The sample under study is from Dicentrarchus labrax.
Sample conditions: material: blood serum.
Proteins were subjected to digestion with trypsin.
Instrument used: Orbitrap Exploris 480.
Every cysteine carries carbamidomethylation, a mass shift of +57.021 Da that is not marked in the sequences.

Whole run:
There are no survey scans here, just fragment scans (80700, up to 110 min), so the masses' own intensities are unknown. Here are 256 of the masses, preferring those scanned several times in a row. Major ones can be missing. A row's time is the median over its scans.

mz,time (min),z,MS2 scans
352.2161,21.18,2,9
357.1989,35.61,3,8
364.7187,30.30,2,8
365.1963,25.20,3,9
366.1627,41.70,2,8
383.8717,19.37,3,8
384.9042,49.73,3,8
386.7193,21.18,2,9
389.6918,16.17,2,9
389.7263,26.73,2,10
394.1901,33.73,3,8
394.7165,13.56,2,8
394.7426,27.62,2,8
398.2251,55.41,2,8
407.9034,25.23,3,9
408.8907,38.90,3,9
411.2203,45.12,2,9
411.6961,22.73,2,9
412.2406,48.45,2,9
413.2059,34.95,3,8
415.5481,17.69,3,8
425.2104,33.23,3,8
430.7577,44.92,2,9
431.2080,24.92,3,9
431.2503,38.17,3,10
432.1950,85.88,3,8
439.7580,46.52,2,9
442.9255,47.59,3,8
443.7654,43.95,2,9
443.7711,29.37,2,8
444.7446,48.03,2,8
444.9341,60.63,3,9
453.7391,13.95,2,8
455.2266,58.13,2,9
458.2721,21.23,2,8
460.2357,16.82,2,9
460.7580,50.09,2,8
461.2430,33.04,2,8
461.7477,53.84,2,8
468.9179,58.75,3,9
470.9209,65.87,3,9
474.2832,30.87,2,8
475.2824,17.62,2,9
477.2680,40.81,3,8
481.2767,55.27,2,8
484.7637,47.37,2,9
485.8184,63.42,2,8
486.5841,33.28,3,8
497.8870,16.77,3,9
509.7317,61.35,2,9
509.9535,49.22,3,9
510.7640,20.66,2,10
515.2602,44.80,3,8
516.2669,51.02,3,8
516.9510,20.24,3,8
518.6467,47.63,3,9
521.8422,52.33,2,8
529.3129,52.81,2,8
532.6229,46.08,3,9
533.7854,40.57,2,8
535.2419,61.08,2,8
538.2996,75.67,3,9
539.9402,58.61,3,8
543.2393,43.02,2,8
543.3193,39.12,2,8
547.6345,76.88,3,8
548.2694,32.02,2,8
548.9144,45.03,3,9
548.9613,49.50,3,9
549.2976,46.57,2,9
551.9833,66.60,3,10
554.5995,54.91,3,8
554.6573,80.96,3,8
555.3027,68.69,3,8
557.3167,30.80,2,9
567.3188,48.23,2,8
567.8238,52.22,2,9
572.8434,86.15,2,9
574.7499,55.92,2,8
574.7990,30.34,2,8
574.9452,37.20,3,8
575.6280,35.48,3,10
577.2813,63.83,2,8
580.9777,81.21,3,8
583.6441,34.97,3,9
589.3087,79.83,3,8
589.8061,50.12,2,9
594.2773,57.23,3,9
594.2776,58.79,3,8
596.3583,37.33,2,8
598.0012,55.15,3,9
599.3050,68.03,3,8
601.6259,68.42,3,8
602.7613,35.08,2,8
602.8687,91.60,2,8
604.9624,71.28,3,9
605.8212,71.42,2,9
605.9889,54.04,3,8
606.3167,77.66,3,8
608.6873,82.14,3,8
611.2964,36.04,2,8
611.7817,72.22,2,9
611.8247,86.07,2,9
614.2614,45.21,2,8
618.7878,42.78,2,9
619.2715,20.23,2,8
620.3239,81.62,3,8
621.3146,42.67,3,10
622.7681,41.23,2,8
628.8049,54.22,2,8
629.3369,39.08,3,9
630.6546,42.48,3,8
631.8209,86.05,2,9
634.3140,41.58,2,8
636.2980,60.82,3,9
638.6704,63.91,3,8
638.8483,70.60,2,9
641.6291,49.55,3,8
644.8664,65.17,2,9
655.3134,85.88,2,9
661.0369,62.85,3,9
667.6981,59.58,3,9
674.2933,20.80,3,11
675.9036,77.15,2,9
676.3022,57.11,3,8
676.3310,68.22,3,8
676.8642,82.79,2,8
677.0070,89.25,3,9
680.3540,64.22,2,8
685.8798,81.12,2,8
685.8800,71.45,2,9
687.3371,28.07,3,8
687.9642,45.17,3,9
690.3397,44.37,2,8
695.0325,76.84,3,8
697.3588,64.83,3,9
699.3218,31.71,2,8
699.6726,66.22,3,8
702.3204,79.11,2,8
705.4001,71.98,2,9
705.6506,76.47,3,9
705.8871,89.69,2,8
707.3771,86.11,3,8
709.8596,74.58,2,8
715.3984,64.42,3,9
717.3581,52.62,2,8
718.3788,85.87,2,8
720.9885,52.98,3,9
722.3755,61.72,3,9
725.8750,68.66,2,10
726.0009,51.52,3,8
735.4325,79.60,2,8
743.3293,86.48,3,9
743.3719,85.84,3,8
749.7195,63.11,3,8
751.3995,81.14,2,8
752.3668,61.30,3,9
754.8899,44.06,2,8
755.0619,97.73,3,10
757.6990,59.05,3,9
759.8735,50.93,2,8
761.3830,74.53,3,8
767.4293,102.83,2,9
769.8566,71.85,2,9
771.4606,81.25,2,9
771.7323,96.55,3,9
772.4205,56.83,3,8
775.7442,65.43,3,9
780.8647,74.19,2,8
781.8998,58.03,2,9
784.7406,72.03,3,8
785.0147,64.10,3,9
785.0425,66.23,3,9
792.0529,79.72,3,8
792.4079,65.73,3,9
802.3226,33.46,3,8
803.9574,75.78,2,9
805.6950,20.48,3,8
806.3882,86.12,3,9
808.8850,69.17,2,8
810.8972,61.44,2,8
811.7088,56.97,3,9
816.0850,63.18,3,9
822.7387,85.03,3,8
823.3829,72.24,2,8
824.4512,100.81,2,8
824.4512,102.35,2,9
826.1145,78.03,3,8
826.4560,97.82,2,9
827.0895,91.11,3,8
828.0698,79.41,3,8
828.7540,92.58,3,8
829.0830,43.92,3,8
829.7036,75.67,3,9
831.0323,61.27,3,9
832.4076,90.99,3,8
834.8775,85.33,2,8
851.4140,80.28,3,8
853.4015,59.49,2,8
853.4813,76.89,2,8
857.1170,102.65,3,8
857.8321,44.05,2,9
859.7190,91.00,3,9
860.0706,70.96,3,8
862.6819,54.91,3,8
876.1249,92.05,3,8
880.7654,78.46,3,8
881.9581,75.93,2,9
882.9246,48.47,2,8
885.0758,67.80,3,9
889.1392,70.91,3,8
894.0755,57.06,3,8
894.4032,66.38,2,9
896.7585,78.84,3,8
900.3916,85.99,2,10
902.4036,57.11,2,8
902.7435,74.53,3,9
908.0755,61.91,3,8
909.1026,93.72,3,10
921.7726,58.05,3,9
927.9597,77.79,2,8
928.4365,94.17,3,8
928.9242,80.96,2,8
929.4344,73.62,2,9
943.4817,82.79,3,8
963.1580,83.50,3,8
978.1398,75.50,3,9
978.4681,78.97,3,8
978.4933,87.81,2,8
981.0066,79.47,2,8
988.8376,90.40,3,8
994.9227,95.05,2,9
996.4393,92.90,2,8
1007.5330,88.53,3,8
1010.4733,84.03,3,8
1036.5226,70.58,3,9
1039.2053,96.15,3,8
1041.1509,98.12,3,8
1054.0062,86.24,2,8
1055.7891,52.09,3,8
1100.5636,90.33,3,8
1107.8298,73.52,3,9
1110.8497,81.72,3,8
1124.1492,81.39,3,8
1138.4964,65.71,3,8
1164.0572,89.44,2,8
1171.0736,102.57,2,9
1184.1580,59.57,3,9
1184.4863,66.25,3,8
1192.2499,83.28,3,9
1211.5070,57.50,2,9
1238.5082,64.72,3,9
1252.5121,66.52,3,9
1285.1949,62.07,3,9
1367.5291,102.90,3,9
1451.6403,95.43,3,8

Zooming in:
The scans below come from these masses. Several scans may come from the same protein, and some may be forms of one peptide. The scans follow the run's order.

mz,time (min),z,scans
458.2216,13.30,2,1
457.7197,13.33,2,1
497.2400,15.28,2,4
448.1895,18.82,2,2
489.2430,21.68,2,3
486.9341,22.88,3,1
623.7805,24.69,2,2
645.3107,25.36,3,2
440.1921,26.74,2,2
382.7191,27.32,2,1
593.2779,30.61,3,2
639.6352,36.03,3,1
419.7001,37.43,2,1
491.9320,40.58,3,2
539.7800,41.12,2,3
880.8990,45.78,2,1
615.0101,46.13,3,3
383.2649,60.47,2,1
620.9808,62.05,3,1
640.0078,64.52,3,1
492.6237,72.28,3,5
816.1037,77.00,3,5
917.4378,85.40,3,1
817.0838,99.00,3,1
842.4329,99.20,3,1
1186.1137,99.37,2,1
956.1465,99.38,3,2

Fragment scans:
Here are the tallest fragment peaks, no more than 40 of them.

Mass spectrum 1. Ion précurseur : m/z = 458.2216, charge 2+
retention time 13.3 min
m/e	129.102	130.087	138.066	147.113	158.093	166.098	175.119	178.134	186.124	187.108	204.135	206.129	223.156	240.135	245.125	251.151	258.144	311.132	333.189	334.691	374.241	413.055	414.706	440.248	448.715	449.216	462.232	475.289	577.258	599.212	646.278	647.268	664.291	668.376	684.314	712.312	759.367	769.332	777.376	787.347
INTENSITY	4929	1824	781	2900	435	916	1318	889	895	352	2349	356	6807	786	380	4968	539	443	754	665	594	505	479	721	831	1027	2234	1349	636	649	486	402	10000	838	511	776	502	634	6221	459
Explained peaks: 175.119 is y1; 333.189 is y3; 462.232 is y4; 577.258 is y5; 664.291 is y6; 777.376 is y7; 251.151 is b2; 158.093 is y1-NH3; 245.125 is y2-NH3; 646.278 is y6-H2O; 647.268 is y6-NH3; 759.367 is y7-H2O; 223.156 is a2; 448.715 is parent-H2O++; 449.216 is parent-H2O++ iso1
Rank 1: HLSDEASR at M+1
Confidence: confident, 99%
Other possibilities: nothing close
Source protein: PLA2c domain-containing protein (LOC127356989, A0A8C4P078)

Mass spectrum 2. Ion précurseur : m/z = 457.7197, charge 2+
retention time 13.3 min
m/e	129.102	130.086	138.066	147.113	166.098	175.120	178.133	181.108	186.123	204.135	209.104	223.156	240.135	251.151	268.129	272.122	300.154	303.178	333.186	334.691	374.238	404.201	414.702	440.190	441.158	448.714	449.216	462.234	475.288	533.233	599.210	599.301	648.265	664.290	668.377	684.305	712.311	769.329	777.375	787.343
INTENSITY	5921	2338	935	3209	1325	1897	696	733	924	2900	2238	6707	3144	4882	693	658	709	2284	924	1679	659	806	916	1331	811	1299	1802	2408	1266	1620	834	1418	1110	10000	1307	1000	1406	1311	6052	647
Explained peaks: 175.120 is y1; 333.186 is y3; 462.234 is y4; 664.290 is y6; 777.375 is y7; 251.151 is b2; 223.156 is a2; 448.714 is parent-H2O++
Rank 1: HLSDEASR
Confidence: confident, 99%
Other possibilities: nothing close
Source protein: PLA2c domain-containing protein (LOC127356989, A0A8C4P078)

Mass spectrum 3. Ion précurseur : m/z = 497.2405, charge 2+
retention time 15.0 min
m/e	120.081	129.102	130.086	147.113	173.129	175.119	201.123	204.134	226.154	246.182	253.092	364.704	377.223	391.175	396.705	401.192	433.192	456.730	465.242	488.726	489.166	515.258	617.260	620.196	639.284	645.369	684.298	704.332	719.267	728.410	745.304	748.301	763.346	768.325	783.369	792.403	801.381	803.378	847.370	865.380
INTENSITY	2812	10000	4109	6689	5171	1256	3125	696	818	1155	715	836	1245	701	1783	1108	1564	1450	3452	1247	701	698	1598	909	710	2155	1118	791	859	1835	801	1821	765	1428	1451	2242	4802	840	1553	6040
Explained peaks: 147.113 is y1; 246.182 is y2; 377.223 is y3; 639.284 is y5; 768.325 is y6; 865.380 is y7; 433.192 is y7++; 226.154 is b2; 617.260 is b5; 748.301 is b6; 847.370 is b7; 129.102 is y1-H2O; 130.086 is y1-NH3; 704.332 is y6-CH4SO; 801.381 is y7-CH4SO; 401.192 is y7-CH4SO++; 684.298 is b6-CH4SO; 783.369 is b7-CH4SO; 465.242 is parent-CH4SO++; 488.726 is parent-NH3++; 489.166 is internal PEM(ox)D
Rank 1: KPEM(ox)DMVK
Confidence: confident, 99%
Other possibilities: nothing close
Source protein: PLA2c domain-containing protein (LOC127356989, A0A8C4P078)

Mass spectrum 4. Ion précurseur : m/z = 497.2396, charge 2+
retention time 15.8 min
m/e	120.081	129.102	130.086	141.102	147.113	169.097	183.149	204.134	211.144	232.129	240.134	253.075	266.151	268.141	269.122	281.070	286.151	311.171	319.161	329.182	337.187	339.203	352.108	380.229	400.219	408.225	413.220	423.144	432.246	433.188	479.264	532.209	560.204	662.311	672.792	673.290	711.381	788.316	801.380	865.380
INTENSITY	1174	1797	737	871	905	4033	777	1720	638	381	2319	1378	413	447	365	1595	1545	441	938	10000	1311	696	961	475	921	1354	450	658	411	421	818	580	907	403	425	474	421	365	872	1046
Explained peaks: 147.113 is y1; 865.380 is y7; 433.188 is y7++; 129.102 is y1-H2O; 130.086 is y1-NH3; 801.380 is y7-CH4SO; 337.187 is b3-H2O
Rank 1: KPEMDM(ox)VK
Confidence: tentative, 45%
Other possibilities: KPEM(ox)DMVK - tentative, 40%
These differ only in where the modification sits.
Source protein: PLA2c domain-containing protein (LOC127356989, A0A8C4P078)

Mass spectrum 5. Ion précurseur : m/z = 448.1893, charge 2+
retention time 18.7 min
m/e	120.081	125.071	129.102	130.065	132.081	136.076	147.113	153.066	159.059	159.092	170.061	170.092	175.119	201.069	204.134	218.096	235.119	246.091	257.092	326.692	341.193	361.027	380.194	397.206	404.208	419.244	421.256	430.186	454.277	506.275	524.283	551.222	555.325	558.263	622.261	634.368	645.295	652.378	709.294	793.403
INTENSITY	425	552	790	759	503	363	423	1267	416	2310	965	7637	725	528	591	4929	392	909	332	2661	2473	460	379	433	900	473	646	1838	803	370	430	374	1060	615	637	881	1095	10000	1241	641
Explained peaks: 175.119 is y1; 551.222 is y4; 622.261 is y5; 709.294 is y6; 558.263 is y5-CH4SO; 645.295 is y6-CH4SO; 159.092 is immonium W
Rank 1: WSANM(ox)DR
Confidence: fairly confident, 90%
Other possibilities: nothing close
Source protein: PLA2c domain-containing protein (LOC127356989, A0A8C4P078)

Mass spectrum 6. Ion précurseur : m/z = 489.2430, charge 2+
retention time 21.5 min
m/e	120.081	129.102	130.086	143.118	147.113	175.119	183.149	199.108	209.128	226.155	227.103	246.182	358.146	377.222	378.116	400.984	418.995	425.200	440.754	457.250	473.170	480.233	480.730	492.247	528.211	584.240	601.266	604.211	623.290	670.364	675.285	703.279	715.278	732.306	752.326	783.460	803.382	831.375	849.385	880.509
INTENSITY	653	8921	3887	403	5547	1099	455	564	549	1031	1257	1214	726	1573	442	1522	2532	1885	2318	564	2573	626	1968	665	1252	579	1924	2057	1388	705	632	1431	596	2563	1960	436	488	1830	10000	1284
Against scan 3, this peptide measures about 16.00 Da lighter. The peaks in common include scan 3's b2, y1, y2 and y3. Shifted by that mass: scan 3's b5 to 601.266, b6 to 732.306, b7 to 831.375, y5 to 623.290, y6 to 752.326.
Explained peaks: 147.113 is y1; 246.182 is y2; 377.222 is y3; 492.247 is y4; 623.290 is y5; 752.326 is y6; 849.385 is y7; 425.200 is y7++; 226.155 is b2; 601.266 is b5; 732.306 is b6; 831.375 is b7; 129.102 is y1-H2O; 130.086 is y1-NH3; 209.128 is b2-NH3; 584.240 is b5-NH3; 715.278 is b6-NH3; 358.146 is b6-NH3++; 803.382 is a7; 480.730 is parent-NH3++; 199.108 is internal PE-CO; 227.103 is internal PE; 378.116 is internal MDM; 473.170 is internal PEMD; 604.211 is internal PEMDM; 703.279 is internal PEMDMV
Rank 1: KPEMDMVK
Confidence: confident, 99%
Other possibilities: nothing close
Source protein: PLA2c domain-containing protein (LOC127356989, A0A8C4P078)

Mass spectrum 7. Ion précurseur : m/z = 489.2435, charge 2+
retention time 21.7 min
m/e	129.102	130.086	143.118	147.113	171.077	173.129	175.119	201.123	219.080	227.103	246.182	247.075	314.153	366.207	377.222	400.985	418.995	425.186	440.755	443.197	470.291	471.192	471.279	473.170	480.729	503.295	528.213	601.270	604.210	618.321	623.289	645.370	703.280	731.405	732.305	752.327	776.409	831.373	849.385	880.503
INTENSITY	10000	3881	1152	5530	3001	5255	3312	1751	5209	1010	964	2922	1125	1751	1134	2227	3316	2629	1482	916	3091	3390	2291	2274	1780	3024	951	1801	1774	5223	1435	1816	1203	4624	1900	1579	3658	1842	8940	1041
The same precursor as scan 6 and at about the same time. Shared peaks include that scan's b6, b7, y1, y2, y3, y5, y6 and y7.
Explained peaks: 147.113 is y1; 246.182 is y2; 377.222 is y3; 623.289 is y5; 752.327 is y6; 849.385 is y7; 601.270 is b5; 732.305 is b6; 831.373 is b7; 129.102 is y1-H2O; 130.086 is y1-NH3; 480.729 is parent-NH3++; 473.170 is internal PEMD; 604.210 is internal PEMDM; 703.280 is internal PEMDMV
Rank 1: KPEMDMVK
Confidence: confident, 99%
Other possibilities: nothing close
Source protein: PLA2c domain-containing protein (LOC127356989, A0A8C4P078)

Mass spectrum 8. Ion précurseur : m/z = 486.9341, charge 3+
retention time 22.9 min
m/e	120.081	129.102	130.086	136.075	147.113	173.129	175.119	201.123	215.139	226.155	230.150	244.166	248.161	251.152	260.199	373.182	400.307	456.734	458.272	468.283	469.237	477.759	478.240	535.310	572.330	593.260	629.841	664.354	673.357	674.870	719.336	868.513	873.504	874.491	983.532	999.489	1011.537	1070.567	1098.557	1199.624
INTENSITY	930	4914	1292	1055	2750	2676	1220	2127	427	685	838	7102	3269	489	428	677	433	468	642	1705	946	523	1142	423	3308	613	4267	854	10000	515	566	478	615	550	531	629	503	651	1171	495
Explained peaks: 147.113 is y1; 248.161 is y2; 535.310 is y5; 873.504 is y8; 572.330 is y11++; 629.841 is y12++; 673.357 is y13++; 201.123 is b2; 129.102 is y1-H2O; 130.086 is y1-NH3; 230.150 is y2-H2O; 664.354 is y13-H2O++; 173.129 is a2
Rank 1: ISDGGRPIQTSVTK
Confidence: confident, 98%
Other possibilities: nothing close
Source protein: Cadherin-5 (cdh5, A0A8C4H071)

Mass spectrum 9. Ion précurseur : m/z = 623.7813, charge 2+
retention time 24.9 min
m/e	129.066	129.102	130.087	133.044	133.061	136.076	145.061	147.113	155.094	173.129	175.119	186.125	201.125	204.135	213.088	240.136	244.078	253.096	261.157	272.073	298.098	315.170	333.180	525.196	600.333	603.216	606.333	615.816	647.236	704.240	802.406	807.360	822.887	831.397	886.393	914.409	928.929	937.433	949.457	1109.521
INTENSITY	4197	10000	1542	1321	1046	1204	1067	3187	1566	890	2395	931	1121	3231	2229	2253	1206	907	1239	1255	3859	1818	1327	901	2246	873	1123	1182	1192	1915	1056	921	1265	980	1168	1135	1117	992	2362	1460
Explained peaks: 147.113 is y1; 204.135 is y2; 333.180 is y3; 600.333 is y6; 802.406 is y8; 949.457 is y9; 298.098 is b2; 647.236 is b5; 704.240 is b6; 129.102 is y1-H2O; 130.087 is y1-NH3; 186.125 is y2-H2O; 315.170 is y3-H2O; 133.044 is immonium C(cam)
Rank 1: HCFSDGPIEGK
Confidence: confident, 99%
Other possibilities: nothing close
Source protein: PLA2c domain-containing protein (LOC127356989, A0A8C4P078)

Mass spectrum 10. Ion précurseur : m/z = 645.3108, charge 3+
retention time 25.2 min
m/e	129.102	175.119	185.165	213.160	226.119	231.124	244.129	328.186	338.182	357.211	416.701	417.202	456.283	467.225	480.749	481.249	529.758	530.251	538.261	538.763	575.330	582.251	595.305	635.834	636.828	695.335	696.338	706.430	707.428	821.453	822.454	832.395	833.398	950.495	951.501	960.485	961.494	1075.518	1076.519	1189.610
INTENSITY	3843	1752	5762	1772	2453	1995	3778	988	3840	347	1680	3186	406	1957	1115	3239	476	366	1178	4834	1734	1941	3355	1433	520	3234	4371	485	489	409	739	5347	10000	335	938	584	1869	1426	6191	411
Explained peaks: 175.119 is y1
Rank 1: QSQSLCAGEQEYIHKR
Confidence: tentative, 60%
Other possibilities: nothing close
Source protein: PLA2c domain-containing protein (LOC127356989, A0A8C4P078), if the peptide is right

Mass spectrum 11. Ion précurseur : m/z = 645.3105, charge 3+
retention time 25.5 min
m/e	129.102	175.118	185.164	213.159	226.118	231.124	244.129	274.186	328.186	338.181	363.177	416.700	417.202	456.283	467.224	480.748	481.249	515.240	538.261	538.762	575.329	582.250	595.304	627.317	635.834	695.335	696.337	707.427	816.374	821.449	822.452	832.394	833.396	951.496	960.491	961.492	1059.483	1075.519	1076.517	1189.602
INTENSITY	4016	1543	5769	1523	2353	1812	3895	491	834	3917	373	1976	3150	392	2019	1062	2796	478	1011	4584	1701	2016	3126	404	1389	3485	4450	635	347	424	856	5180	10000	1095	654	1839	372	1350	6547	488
Explained peaks: 175.118 is y1; 816.374 is b14++
Rank 1: QSQSLCAGEQEYIHKR
Confidence: tentative, 60%
Other possibilities: nothing close
Source protein: PLA2c domain-containing protein (LOC127356989, A0A8C4P078), if the peptide is right

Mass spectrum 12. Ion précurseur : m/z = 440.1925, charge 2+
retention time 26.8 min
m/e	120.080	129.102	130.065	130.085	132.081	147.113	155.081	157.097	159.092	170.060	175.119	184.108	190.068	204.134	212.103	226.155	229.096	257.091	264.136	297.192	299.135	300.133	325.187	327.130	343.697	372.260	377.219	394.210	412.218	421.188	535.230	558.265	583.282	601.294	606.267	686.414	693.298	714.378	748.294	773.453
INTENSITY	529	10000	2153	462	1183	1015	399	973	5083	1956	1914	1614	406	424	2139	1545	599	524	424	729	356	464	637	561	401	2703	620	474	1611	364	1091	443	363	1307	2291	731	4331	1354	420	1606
Compared with scan 5, the neutral mass is about 15.99 Da lighter. The peaks in common include that scan's y1. Moved by the same mass: scan 5's y4 to 535.230, y5 to 606.267, y6 to 693.298.
Explained peaks: 175.119 is y1; 421.188 is y3; 535.230 is y4; 606.267 is y5; 693.298 is y6; 159.092 is immonium W
Rank 1: WSANMDR
Confidence: confident, 99%
Other possibilities: nothing close
Source protein: PLA2c domain-containing protein (LOC127356989, A0A8C4P078)

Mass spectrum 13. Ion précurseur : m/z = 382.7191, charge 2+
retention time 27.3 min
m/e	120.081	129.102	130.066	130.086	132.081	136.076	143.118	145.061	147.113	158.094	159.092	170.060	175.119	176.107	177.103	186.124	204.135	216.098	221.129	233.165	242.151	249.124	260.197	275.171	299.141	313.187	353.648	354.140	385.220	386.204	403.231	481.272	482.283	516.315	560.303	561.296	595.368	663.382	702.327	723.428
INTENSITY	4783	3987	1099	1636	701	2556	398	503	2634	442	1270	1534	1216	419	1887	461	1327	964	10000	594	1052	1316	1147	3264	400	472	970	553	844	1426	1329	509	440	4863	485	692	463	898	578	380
Explained peaks: 147.113 is y1; 204.135 is y2; 275.171 is y3; 403.231 is y4; 516.315 is y5; 663.382 is y6; 249.124 is b2; 129.102 is y1-H2O; 130.086 is y1-NH3; 186.124 is y2-H2O; 385.220 is y4-H2O; 386.204 is y4-NH3; 221.129 is a2; 242.151 is internal LQ; 313.187 is internal LQA; 120.081 is immonium F
Rank 1: TFLQAGK
Confidence: confident, 99%
Other possibilities: nothing close
Source protein: Biliverdin reductase A (blvra, A0A8P4KFS8)

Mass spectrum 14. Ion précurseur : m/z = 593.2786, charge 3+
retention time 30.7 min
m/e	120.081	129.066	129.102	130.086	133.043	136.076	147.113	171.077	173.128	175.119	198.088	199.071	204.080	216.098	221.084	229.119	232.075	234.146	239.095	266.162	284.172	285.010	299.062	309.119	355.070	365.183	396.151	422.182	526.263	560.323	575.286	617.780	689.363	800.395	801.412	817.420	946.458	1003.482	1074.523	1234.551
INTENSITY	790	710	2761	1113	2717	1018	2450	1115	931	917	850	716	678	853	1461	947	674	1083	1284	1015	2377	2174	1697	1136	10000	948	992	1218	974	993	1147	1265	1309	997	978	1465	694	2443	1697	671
Explained peaks: 147.113 is y1; 284.172 is y2; 560.323 is y4; 689.363 is y5; 817.420 is y6; 946.458 is y7; 1003.482 is y8; 1074.523 is y9; 1234.551 is y10; 617.780 is y10++; 216.098 is b2; 129.102 is y1-H2O; 130.086 is y1-NH3; 266.162 is y2-H2O; 800.395 is y6-NH3; 198.088 is b2-H2O; 199.071 is b2-NH3; 526.263 is b5-H2O; 133.043 is immonium C(cam); 136.076 is immonium Y
Rank 1: QSQSLCAGEQEYIHK
Confidence: confident, 99%
Other possibilities: nothing close
Source protein: PLA2c domain-containing protein (LOC127356989, A0A8C4P078)

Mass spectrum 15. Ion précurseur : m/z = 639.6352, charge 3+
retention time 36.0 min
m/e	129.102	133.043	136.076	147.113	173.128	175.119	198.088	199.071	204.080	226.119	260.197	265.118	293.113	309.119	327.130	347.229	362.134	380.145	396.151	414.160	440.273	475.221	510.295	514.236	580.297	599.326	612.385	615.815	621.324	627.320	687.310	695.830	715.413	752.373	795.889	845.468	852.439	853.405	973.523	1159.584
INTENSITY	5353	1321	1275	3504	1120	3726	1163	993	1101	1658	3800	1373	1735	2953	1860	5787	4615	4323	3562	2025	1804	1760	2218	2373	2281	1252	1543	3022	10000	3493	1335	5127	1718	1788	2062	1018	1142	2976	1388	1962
Explained peaks: 175.119 is y1; 440.273 is y3; 845.468 is y6; 973.523 is y7; 1159.584 is y9; 580.297 is y9++; 615.815 is y10++; 695.830 is y11++; 752.373 is y12++; 795.889 is y13++; 199.071 is b2; 327.130 is b3; 414.160 is b4; 309.119 is b3-H2O; 396.151 is b4-H2O; 133.043 is immonium C(cam); 136.076 is immonium Y
Rank 1: (pyro)-QSQSLCAGEQEYIHKR
Confidence: confident, 99%
Other possibilities: nothing close
Source protein: PLA2c domain-containing protein (LOC127356989, A0A8C4P078)

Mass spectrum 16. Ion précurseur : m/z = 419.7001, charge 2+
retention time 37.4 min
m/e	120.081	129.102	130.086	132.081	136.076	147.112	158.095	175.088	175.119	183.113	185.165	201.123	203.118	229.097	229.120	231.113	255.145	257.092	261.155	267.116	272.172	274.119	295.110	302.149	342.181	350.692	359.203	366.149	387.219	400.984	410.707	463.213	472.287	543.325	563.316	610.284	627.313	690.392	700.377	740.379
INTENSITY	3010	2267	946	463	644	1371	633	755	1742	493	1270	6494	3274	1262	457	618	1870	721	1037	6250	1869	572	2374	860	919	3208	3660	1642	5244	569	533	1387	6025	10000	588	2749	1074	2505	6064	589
Explained peaks: 147.112 is y1; 261.155 is y2; 610.284 is y5; 229.120 is b2; 463.213 is b4; 129.102 is y1-H2O; 130.086 is y1-NH3; 201.123 is a2; 136.076 is immonium Y
Rank 1: VEYADNK
Confidence: tentative, 60%
Other possibilities: nothing close
Source protein: PH domain-containing protein (def6c, A0A8C4ISP2), if the peptide is right
Further peaks fit a co-eluting peptide: M(ox)FALSPR, 2+, precursor 419.22. Ions: 175.119 is y1; 272.172 is y2; 295.110 is b2; 359.203 is y3; 366.149 is b3; 472.287 is y4; 543.325 is y5; 690.392 is y6

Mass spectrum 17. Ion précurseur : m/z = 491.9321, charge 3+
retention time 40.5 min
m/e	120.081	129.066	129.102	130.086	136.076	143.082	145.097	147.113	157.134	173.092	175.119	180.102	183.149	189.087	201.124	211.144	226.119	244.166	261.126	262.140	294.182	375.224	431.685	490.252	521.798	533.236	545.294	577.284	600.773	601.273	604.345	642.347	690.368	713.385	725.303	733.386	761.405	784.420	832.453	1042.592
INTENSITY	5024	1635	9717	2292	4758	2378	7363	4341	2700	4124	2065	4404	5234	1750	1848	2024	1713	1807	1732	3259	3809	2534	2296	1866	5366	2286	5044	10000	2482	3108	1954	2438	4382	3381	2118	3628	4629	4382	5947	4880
Explained peaks: 147.113 is y1; 262.140 is y2; 375.224 is y3; 490.252 is y4; 577.284 is y5; 690.368 is y6; 761.405 is y7; 189.087 is b2; 545.294 is b5; 642.347 is b6; 713.385 is b7; 784.420 is b8; 129.102 is y1-H2O; 130.086 is y1-NH3
Rank 1: STIKDPAALSDLDK
Confidence: confident, 99%
Other possibilities: nothing close
Source protein: PLA2c domain-containing protein (LOC127356989, A0A8C4P078)
Further peaks fit a co-eluting peptide: TALM(ox)PIVESVRDK, 3+, precursor 492.27. Ions: 173.092 is b2; 604.345 is y5; 733.386 is y6; 832.453 is y7; 1042.592 is y9

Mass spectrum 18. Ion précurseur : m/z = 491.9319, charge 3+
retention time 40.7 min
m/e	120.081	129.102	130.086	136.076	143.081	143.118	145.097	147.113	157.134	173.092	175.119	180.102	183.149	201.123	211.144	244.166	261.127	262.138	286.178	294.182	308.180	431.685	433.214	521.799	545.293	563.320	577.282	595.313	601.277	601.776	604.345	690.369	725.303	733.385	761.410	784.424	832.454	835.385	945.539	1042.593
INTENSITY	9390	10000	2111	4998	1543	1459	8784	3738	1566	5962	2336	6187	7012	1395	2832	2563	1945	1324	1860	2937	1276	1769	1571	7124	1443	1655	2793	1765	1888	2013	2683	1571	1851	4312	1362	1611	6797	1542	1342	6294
The same precursor as scan 17 and at about the same time. Shared peaks include scan 17's b5, b8, y1, y2, y5, y6 and y7.
Explained peaks: 147.113 is y1; 262.138 is y2; 577.282 is y5; 690.369 is y6; 761.410 is y7; 832.454 is y8; 545.293 is b5; 784.424 is b8; 129.102 is y1-H2O; 130.086 is y1-NH3
Rank 1: STIKDPAALSDLDK
Confidence: confident, 99%
Other possibilities: nothing close
Source protein: PLA2c domain-containing protein (LOC127356989, A0A8C4P078)
Further peaks fit a co-eluting peptide: TALM(ox)PIVESVRDK, 3+, precursor 492.27. Ions: 173.092 is b2; 286.178 is b3; 433.214 is b4; 604.345 is y5; 733.385 is y6; 945.539 is y8; 1042.593 is y9

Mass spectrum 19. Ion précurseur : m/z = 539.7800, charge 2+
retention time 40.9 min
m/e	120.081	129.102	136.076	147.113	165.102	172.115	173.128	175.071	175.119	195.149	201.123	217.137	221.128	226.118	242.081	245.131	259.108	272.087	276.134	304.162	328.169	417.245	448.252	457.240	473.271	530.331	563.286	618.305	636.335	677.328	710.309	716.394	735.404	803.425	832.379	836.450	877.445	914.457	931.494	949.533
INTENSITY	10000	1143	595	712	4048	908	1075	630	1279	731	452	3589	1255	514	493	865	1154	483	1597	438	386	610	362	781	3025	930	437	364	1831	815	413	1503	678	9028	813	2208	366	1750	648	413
Explained peaks: 175.119 is y1; 304.162 is y2; 417.245 is y3; 530.331 is y4; 716.394 is y6; 803.425 is y7; 276.134 is b2; 914.457 is y8-NH3; 457.240 is y8-H2O++; 259.108 is b2-NH3; 120.081 is immonium F
Rank 1: FQSGELLER
Confidence: confident, 99%
Other possibilities: nothing close
Source protein: PLA2c domain-containing protein (LOC127356989, A0A8C4P078)

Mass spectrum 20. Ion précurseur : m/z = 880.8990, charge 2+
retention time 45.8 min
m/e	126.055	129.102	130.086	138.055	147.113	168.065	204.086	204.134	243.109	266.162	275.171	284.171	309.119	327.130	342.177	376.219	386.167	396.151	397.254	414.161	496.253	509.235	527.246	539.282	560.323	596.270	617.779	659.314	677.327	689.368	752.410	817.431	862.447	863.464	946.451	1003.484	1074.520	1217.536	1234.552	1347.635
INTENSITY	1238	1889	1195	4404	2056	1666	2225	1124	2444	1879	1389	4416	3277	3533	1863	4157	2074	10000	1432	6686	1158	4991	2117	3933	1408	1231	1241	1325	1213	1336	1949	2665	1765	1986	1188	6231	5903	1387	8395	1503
Compared with scan 14, the neutral mass is about 17.03 Da lighter. Shared peaks include scan 14's y1, y2, y4, y5, y8, y9, y10 and y10++.
Explained peaks: 147.113 is y1; 284.171 is y2; 397.254 is y3; 560.323 is y4; 689.368 is y5; 1003.484 is y8; 1074.520 is y9; 1234.552 is y10; 617.779 is y10++; 1347.635 is y11; 327.130 is b3; 414.161 is b4; 527.246 is b5; 129.102 is y1-H2O; 130.086 is y1-NH3; 266.162 is y2-H2O; 309.119 is b3-H2O; 396.151 is b4-H2O; 509.235 is b5-H2O; 386.167 is a4
Rank 1: (pyro)-QSQSLCAGEQEYIHK
Confidence: confident, 99%
Other possibilities: nothing close
Source protein: PLA2c domain-containing protein (LOC127356989, A0A8C4P078)

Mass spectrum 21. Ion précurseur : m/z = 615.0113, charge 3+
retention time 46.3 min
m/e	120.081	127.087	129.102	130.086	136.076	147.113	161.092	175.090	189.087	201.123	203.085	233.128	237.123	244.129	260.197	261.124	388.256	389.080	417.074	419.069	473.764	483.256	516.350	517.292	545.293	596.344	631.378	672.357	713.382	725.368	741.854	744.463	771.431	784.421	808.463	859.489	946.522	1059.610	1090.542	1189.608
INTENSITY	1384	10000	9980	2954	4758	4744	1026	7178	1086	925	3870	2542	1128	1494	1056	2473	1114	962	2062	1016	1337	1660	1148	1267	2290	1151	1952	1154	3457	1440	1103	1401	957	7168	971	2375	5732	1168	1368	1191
Compared with scan 17, the neutral mass is about 369.24 Da heavier. Shared peaks include that scan's b2, b5, b7, b8 and y1. Shifted by that mass: that scan's y2 to 631.378 (y5 here), y3 to 744.463 (y6 here), y4 to 859.489 (y7 here), y5 to 946.522 (y8 here), y6 to 1059.610 (y9 here).
Explained peaks: 147.113 is y1; 388.256 is y3; 516.350 is y4; 631.378 is y5; 744.463 is y6; 859.489 is y7; 946.522 is y8; 473.764 is y8++; 1059.610 is y9; 771.431 is y14++; 189.087 is b2; 545.293 is b5; 713.382 is b7; 784.421 is b8; 129.102 is y1-H2O; 130.086 is y1-NH3; 161.092 is a2
Rank 1: STIKDPAALSDLDKLQK
Confidence: confident, 99%
Other possibilities: nothing close
Source protein: PLA2c domain-containing protein (LOC127356989, A0A8C4P078)

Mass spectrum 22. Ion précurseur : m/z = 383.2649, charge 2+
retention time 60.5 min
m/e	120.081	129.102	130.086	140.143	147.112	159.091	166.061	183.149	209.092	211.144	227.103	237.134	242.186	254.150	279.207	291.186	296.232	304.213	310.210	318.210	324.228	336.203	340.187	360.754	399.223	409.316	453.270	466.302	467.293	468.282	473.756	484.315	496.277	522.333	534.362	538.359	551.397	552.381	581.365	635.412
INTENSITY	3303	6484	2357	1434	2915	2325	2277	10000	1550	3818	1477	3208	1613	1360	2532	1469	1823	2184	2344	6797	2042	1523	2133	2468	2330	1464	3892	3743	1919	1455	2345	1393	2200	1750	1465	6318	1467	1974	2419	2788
Explained peaks: nothing assigned
Rank 1: no reliable match

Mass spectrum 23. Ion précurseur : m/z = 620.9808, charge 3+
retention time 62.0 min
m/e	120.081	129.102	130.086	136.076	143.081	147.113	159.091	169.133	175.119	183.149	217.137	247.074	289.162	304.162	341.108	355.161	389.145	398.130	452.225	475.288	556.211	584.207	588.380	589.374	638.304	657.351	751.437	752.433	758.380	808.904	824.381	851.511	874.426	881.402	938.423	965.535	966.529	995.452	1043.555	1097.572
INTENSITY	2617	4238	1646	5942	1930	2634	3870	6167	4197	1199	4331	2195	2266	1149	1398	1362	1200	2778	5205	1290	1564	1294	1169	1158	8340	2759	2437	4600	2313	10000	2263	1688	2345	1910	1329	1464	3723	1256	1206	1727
Explained peaks: 175.119 is y1; 304.162 is y2; 1043.555 is y8; 657.351 is y10++; 758.380 is y12++; 808.904 is y13++; 874.426 is y14++; 217.137 is a2; 159.091 is immonium W
Rank 1: LMTSDNRPLTWIEER
Confidence: confident, 99%
Other possibilities: nothing close
Source protein: Biliverdin reductase A (blvra, A0A8P4KFS8)
Further peaks fit a co-eluting peptide: EDGGGWWYNR, 2+, precursor 620.26. Ions: 289.162 is y2; 452.225 is y3; 638.304 is y4; 824.381 is y5; 881.402 is y6; 938.423 is y7; 995.452 is y8

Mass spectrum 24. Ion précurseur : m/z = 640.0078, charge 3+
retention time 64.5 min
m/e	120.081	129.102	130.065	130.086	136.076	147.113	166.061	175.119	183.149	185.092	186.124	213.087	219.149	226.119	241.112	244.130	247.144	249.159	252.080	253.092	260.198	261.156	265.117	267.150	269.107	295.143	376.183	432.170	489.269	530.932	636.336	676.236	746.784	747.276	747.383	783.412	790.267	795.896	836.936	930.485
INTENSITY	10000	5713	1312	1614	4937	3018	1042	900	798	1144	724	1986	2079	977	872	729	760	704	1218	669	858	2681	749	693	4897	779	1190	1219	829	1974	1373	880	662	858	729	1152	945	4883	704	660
Explained peaks: 147.113 is y1; 260.198 is y2; 247.144 is b2; 129.102 is y1-H2O; 130.086 is y1-NH3; 219.149 is a2; 120.081 is immonium F
Rank 1: VFNVELSPNKDGNLMLK
Confidence: tentative, 60%
Other possibilities: nothing close
Source protein: Cadherin-5 (cdh5, A0A8C4H071), if the peptide is right

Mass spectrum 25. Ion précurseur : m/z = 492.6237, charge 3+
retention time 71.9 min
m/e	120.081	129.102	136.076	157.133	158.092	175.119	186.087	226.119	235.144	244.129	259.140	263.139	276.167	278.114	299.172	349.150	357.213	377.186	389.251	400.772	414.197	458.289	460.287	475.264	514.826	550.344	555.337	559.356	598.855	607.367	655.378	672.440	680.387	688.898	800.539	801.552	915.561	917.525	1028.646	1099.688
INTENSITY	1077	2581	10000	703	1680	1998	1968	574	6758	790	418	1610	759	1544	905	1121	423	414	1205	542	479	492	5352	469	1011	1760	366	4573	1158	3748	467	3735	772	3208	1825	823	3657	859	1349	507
Explained peaks: 175.119 is y1; 276.167 is y2; 389.251 is y3; 460.287 is y4; 559.356 is y5; 672.440 is y6; 800.539 is y7; 400.772 is y7++; 915.561 is y8; 458.289 is y8++; 1028.646 is y9; 514.826 is y9++; 1099.688 is y10; 550.344 is y10++; 607.367 is y11++; 688.898 is y12++; 263.139 is b2; 377.186 is b3; 158.092 is y1-NH3; 259.140 is y2-NH3; 598.855 is y11-NH3++; 680.387 is y12-NH3++; 235.144 is a2; 186.087 is internal NA; 244.129 is internal DK; 278.114 is internal YN; 299.172 is internal NAL; 349.150 is internal YNA; 357.213 is internal LDK; 414.197 is internal NALD; 136.076 is immonium Y
Rank 1: VYNALDKLVALTR
Confidence: confident, 99%
Other possibilities: nothing close
Source protein: PLA2c domain-containing protein (LOC127356989, A0A8C4P078)

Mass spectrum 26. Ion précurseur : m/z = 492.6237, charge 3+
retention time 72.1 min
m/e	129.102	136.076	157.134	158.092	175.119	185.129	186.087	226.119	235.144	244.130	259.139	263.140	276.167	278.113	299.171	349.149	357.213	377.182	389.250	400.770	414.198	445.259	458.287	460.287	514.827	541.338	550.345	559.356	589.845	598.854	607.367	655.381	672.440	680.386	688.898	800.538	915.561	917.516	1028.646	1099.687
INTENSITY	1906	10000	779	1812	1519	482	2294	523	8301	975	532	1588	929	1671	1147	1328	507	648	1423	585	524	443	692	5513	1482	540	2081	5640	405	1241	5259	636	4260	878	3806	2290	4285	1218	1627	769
The same precursor as scan 25 and at about the same time. Shared peaks include scan 25's y8, y8++, y9, y9++, y10, y10++, y11++ and y12++.
Explained peaks: 175.119 is y1; 276.167 is y2; 389.250 is y3; 460.287 is y4; 559.356 is y5; 672.440 is y6; 800.538 is y7; 400.770 is y7++; 915.561 is y8; 458.287 is y8++; 1028.646 is y9; 514.827 is y9++; 1099.687 is y10; 550.345 is y10++; 607.367 is y11++; 688.898 is y12++; 263.140 is b2; 377.182 is b3; 917.516 is b8; 158.092 is y1-NH3; 259.139 is y2-NH3; 598.854 is y11-NH3++; 680.386 is y12-NH3++; 235.144 is a2; 157.134 is internal AL-CO; 185.129 is internal AL; 186.087 is internal NA; 244.130 is internal DK; 278.113 is internal YN; 299.171 is internal NAL; 349.149 is internal YNA; 357.213 is internal LDK; 414.198 is internal NALD; 136.076 is immonium Y
Rank 1: VYNALDKLVALTR
Confidence: confident, 99%
Other possibilities: nothing close
Source protein: PLA2c domain-containing protein (LOC127356989, A0A8C4P078)

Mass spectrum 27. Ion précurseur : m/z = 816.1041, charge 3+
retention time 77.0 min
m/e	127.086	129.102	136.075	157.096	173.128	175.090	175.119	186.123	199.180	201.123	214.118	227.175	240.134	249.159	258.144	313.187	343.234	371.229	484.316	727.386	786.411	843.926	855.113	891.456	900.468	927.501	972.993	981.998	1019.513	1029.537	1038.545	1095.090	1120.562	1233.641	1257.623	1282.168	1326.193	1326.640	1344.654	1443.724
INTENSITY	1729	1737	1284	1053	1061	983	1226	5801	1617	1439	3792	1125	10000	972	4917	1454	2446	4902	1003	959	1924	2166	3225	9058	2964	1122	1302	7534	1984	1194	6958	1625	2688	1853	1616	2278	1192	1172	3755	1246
Explained peaks: 175.119 is y1; 891.456 is y7; 1019.513 is y8; 1120.562 is y9; 1257.623 is y10; 1344.654 is y11; 1443.724 is y12; 786.411 is y13++; 843.926 is y14++; 900.468 is y15++; 981.998 is y16++; 1038.545 is y17++; 1095.090 is y18++; 258.144 is b3; 371.229 is b4; 484.316 is b5; 1326.640 is y11-H2O; 972.993 is y16-H2O++; 1029.537 is y17-H2O++; 240.134 is b3-H2O; 343.234 is a4; 173.128 is internal SL-CO; 199.180 is internal LI-CO; 201.123 is internal SL; 227.175 is internal LI; 136.075 is immonium Y
Rank 1: GSLIIYLDKVSHTQPEEITFR
Confidence: leaning, 75%
Other possibilities: nothing close

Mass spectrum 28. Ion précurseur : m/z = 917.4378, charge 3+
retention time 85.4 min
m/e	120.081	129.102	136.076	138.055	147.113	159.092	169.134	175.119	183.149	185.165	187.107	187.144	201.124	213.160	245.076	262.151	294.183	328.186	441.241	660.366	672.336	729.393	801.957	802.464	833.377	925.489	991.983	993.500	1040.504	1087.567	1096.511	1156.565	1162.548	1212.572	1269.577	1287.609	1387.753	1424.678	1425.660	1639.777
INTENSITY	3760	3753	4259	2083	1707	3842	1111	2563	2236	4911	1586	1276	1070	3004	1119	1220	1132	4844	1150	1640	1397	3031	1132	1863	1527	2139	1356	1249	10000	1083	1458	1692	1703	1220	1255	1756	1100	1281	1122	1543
Explained peaks: 175.119 is y1; 993.500 is y8; 1156.565 is y9; 1287.609 is y10; 1424.678 is y11; 1639.777 is y13; 991.983 is y16++; 1040.504 is y17++; 1162.548 is y19++; 1269.577 is y21++; 213.160 is b2; 328.186 is b3; 1096.511 is y18-NH3++; 185.165 is a2; 245.076 is internal DE; 294.183 is internal PPV; 120.081 is immonium F; 136.076 is immonium Y
Rank 1: VLDVDEPPVFSQHMYTFNVVEER
Confidence: fairly confident, 90%
Other possibilities: nothing close
Source protein: Cadherin-5 (cdh5, A0A8C4H071)

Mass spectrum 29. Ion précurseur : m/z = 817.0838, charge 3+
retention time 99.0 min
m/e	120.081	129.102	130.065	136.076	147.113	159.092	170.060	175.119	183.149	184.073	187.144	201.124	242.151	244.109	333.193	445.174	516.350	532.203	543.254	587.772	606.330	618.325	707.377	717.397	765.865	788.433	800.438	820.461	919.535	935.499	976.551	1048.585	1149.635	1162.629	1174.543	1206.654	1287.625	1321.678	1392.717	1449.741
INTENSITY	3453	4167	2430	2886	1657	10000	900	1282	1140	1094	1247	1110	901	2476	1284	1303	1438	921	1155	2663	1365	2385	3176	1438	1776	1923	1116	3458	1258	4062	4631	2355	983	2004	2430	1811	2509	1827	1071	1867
Explained peaks: 147.113 is y1; 606.330 is y6; 707.377 is y7; 820.461 is y8; 919.535 is y9; 976.551 is y10; 1162.629 is y11; 1174.543 is b10; 587.772 is b10++; 1287.625 is b11; 765.865 is b13++; 129.102 is y1-H2O; 201.124 is internal SL; 242.151 is internal AGI; 244.109 is internal WG; 120.081 is immonium F; 159.092 is immonium W
Rank 1: SKEEHFSLTDIWGVLTSAGIMK
Confidence: fairly confident, 90%
Other possibilities: nothing close
Source protein: PLA2c domain-containing protein (LOC127356989, A0A8C4P078)

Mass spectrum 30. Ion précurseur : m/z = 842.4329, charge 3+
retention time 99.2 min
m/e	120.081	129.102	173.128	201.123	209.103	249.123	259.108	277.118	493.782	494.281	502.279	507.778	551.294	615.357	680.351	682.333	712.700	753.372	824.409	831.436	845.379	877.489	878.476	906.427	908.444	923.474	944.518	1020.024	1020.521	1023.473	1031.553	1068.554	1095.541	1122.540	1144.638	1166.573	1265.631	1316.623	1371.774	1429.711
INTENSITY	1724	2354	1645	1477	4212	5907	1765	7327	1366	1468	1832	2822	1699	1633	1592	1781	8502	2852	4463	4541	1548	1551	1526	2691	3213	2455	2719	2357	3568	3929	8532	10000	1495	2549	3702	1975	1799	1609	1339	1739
Explained peaks: 908.444 is y8; 1023.473 is y9; 1122.540 is y10; 1316.623 is y12; 1429.711 is y13; 1020.024 is y18++; 1068.554 is y19++; 712.700 is y19+++; 277.118 is b2; 259.108 is b2-H2O; 249.123 is a2; 120.081 is immonium F; 1020.521 is y18++ iso1
Rank 1: EFIPPWLNVLGHVDGAAEEYLR
Confidence: fairly confident, 90%
Other possibilities: nothing close
Source protein: PLA2c domain-containing protein (LOC127356989, A0A8C4P078)

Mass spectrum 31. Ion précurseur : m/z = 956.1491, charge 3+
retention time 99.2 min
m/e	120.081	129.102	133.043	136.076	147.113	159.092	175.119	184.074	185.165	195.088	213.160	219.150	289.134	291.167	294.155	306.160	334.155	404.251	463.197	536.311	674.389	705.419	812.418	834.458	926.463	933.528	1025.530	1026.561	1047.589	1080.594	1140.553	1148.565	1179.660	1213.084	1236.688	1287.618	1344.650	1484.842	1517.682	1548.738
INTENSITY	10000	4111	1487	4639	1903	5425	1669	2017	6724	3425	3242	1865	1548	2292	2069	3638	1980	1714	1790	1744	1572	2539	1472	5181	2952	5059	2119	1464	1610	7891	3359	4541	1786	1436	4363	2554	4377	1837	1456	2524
Explained peaks: 147.113 is y1; 291.167 is y3; 404.251 is y4; 705.419 is y7; 834.458 is y8; 933.528 is y9; 1080.594 is y10; 1179.660 is y11; 1236.688 is y12; 334.155 is b2; 463.197 is b3; 1517.682 is b13; 129.102 is y1-H2O; 306.160 is a2; 120.081 is immonium F; 159.092 is immonium W
Rank 1: WFEVSPHEAGFTELGVFVETSLLGSK
Confidence: fairly confident, 90%
Other possibilities: nothing close
Source protein: PLA2c domain-containing protein (LOC127356989, A0A8C4P078)

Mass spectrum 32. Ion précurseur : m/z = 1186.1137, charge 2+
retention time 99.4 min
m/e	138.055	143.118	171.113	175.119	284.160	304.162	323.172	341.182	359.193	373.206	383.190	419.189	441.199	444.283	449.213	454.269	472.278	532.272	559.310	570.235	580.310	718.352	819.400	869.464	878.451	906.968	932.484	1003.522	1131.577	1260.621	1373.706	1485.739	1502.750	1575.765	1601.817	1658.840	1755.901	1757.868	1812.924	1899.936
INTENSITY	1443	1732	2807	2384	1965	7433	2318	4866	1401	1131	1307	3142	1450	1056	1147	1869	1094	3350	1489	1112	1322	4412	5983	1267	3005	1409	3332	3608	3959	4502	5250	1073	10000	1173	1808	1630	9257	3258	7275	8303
Explained peaks: 175.119 is y1; 304.162 is y2; 419.189 is y3; 532.272 is y4; 718.352 is y5; 819.400 is y6; 932.484 is y7; 1003.522 is y8; 1131.577 is y9; 1260.621 is y10; 1373.706 is y11; 1502.750 is y12; 1601.817 is y13; 1658.840 is y14; 1755.901 is y15; 878.451 is y15++; 1812.924 is y16; 906.968 is y16++; 1899.936 is y17; 171.113 is b2; 359.193 is b4; 472.278 is b5; 559.310 is b6; 341.182 is b4-H2O; 454.269 is b5-H2O; 143.118 is a2; 444.283 is a5; 383.190 is internal PGVE
Rank 1: AVSTLSGPGVELEQALTWLDER
Confidence: confident, 99%
Other possibilities: nothing close
Source protein: PLA2c domain-containing protein (LOC127356989, A0A8C4P078)

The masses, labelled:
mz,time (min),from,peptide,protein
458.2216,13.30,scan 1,HLSDEASR at M+1,PLA2c domain-containing protein (A0A8C4P078)
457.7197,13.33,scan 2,HLSDEASR,PLA2c domain-containing protein (A0A8C4P078)
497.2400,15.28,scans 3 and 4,KPEM(ox)DMVK,PLA2c domain-containing protein (A0A8C4P078)
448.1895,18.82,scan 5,WSANM(ox)DR,PLA2c domain-containing protein (A0A8C4P078)
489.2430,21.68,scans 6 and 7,KPEMDMVK,PLA2c domain-containing protein (A0A8C4P078)
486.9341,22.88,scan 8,ISDGGRPIQTSVTK,cdh5
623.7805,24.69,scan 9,HCFSDGPIEGK,PLA2c domain-containing protein (A0A8C4P078)
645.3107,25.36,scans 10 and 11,QSQSLCAGEQEYIHKR (uncertain),"PLA2c domain-containing protein (A0A8C4P078), if the peptide is right"
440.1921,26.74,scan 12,WSANMDR,PLA2c domain-containing protein (A0A8C4P078)
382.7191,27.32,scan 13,TFLQAGK,blvra
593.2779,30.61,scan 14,QSQSLCAGEQEYIHK,PLA2c domain-containing protein (A0A8C4P078)
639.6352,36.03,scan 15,(pyro)-QSQSLCAGEQEYIHKR,PLA2c domain-containing protein (A0A8C4P078)
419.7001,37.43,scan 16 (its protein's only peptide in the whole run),VEYADNK (uncertain),"def6c, if the peptide is right (rests on one peptide)"
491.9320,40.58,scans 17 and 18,STIKDPAALSDLDK,PLA2c domain-containing protein (A0A8C4P078)
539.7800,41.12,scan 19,FQSGELLER,PLA2c domain-containing protein (A0A8C4P078)
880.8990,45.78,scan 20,(pyro)-QSQSLCAGEQEYIHK,PLA2c domain-containing protein (A0A8C4P078)
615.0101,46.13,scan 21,STIKDPAALSDLDKLQK,PLA2c domain-containing protein (A0A8C4P078)
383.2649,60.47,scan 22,not assigned,-
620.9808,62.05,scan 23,LMTSDNRPLTWIEER,blvra
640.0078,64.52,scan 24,VFNVELSPNKDGNLMLK (uncertain),"cdh5, if the peptide is right"
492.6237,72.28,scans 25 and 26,VYNALDKLVALTR,PLA2c domain-containing protein (A0A8C4P078)
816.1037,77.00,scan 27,GSLIIYLDKVSHTQPEEITFR (uncertain),-
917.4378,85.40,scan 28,VLDVDEPPVFSQHMYTFNVVEER,cdh5
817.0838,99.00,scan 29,SKEEHFSLTDIWGVLTSAGIMK,PLA2c domain-containing protein (A0A8C4P078)
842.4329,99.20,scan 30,EFIPPWLNVLGHVDGAAEEYLR,PLA2c domain-containing protein (A0A8C4P078)
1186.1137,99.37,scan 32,AVSTLSGPGVELEQALTWLDER,PLA2c domain-containing protein (A0A8C4P078)
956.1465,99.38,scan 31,WFEVSPHEAGFTELGVFVETSLLGSK,PLA2c domain-containing protein (A0A8C4P078)

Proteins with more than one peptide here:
- Scans 1, 2, 3, 4, 5, 6, 7, 9, 12, 14, 15, 17, 18, 19, 20, 21, 25, 26, 29, 30, 31 and 32: 14 peptides of PLA2c domain-containing protein (LOC127356989, A0A8C4P078). These scans cover residues 43-58, 134-184, 190-197, 212-265 and 282-333 of its 582 residues. Scans 10 and 11 may belong here too.
- Scans 8 and 28: 2 peptides of Cadherin-5 (cdh5, A0A8C4H071). These scans cover residues 371-393 and 556-569 of its 783 residues. Scan 24 may belong here too.
- Scans 13 and 23: 2 peptides of Biliverdin reductase A (blvra, A0A8P4KFS8). These scans cover residues 81-87 and 199-213 of its 289 residues.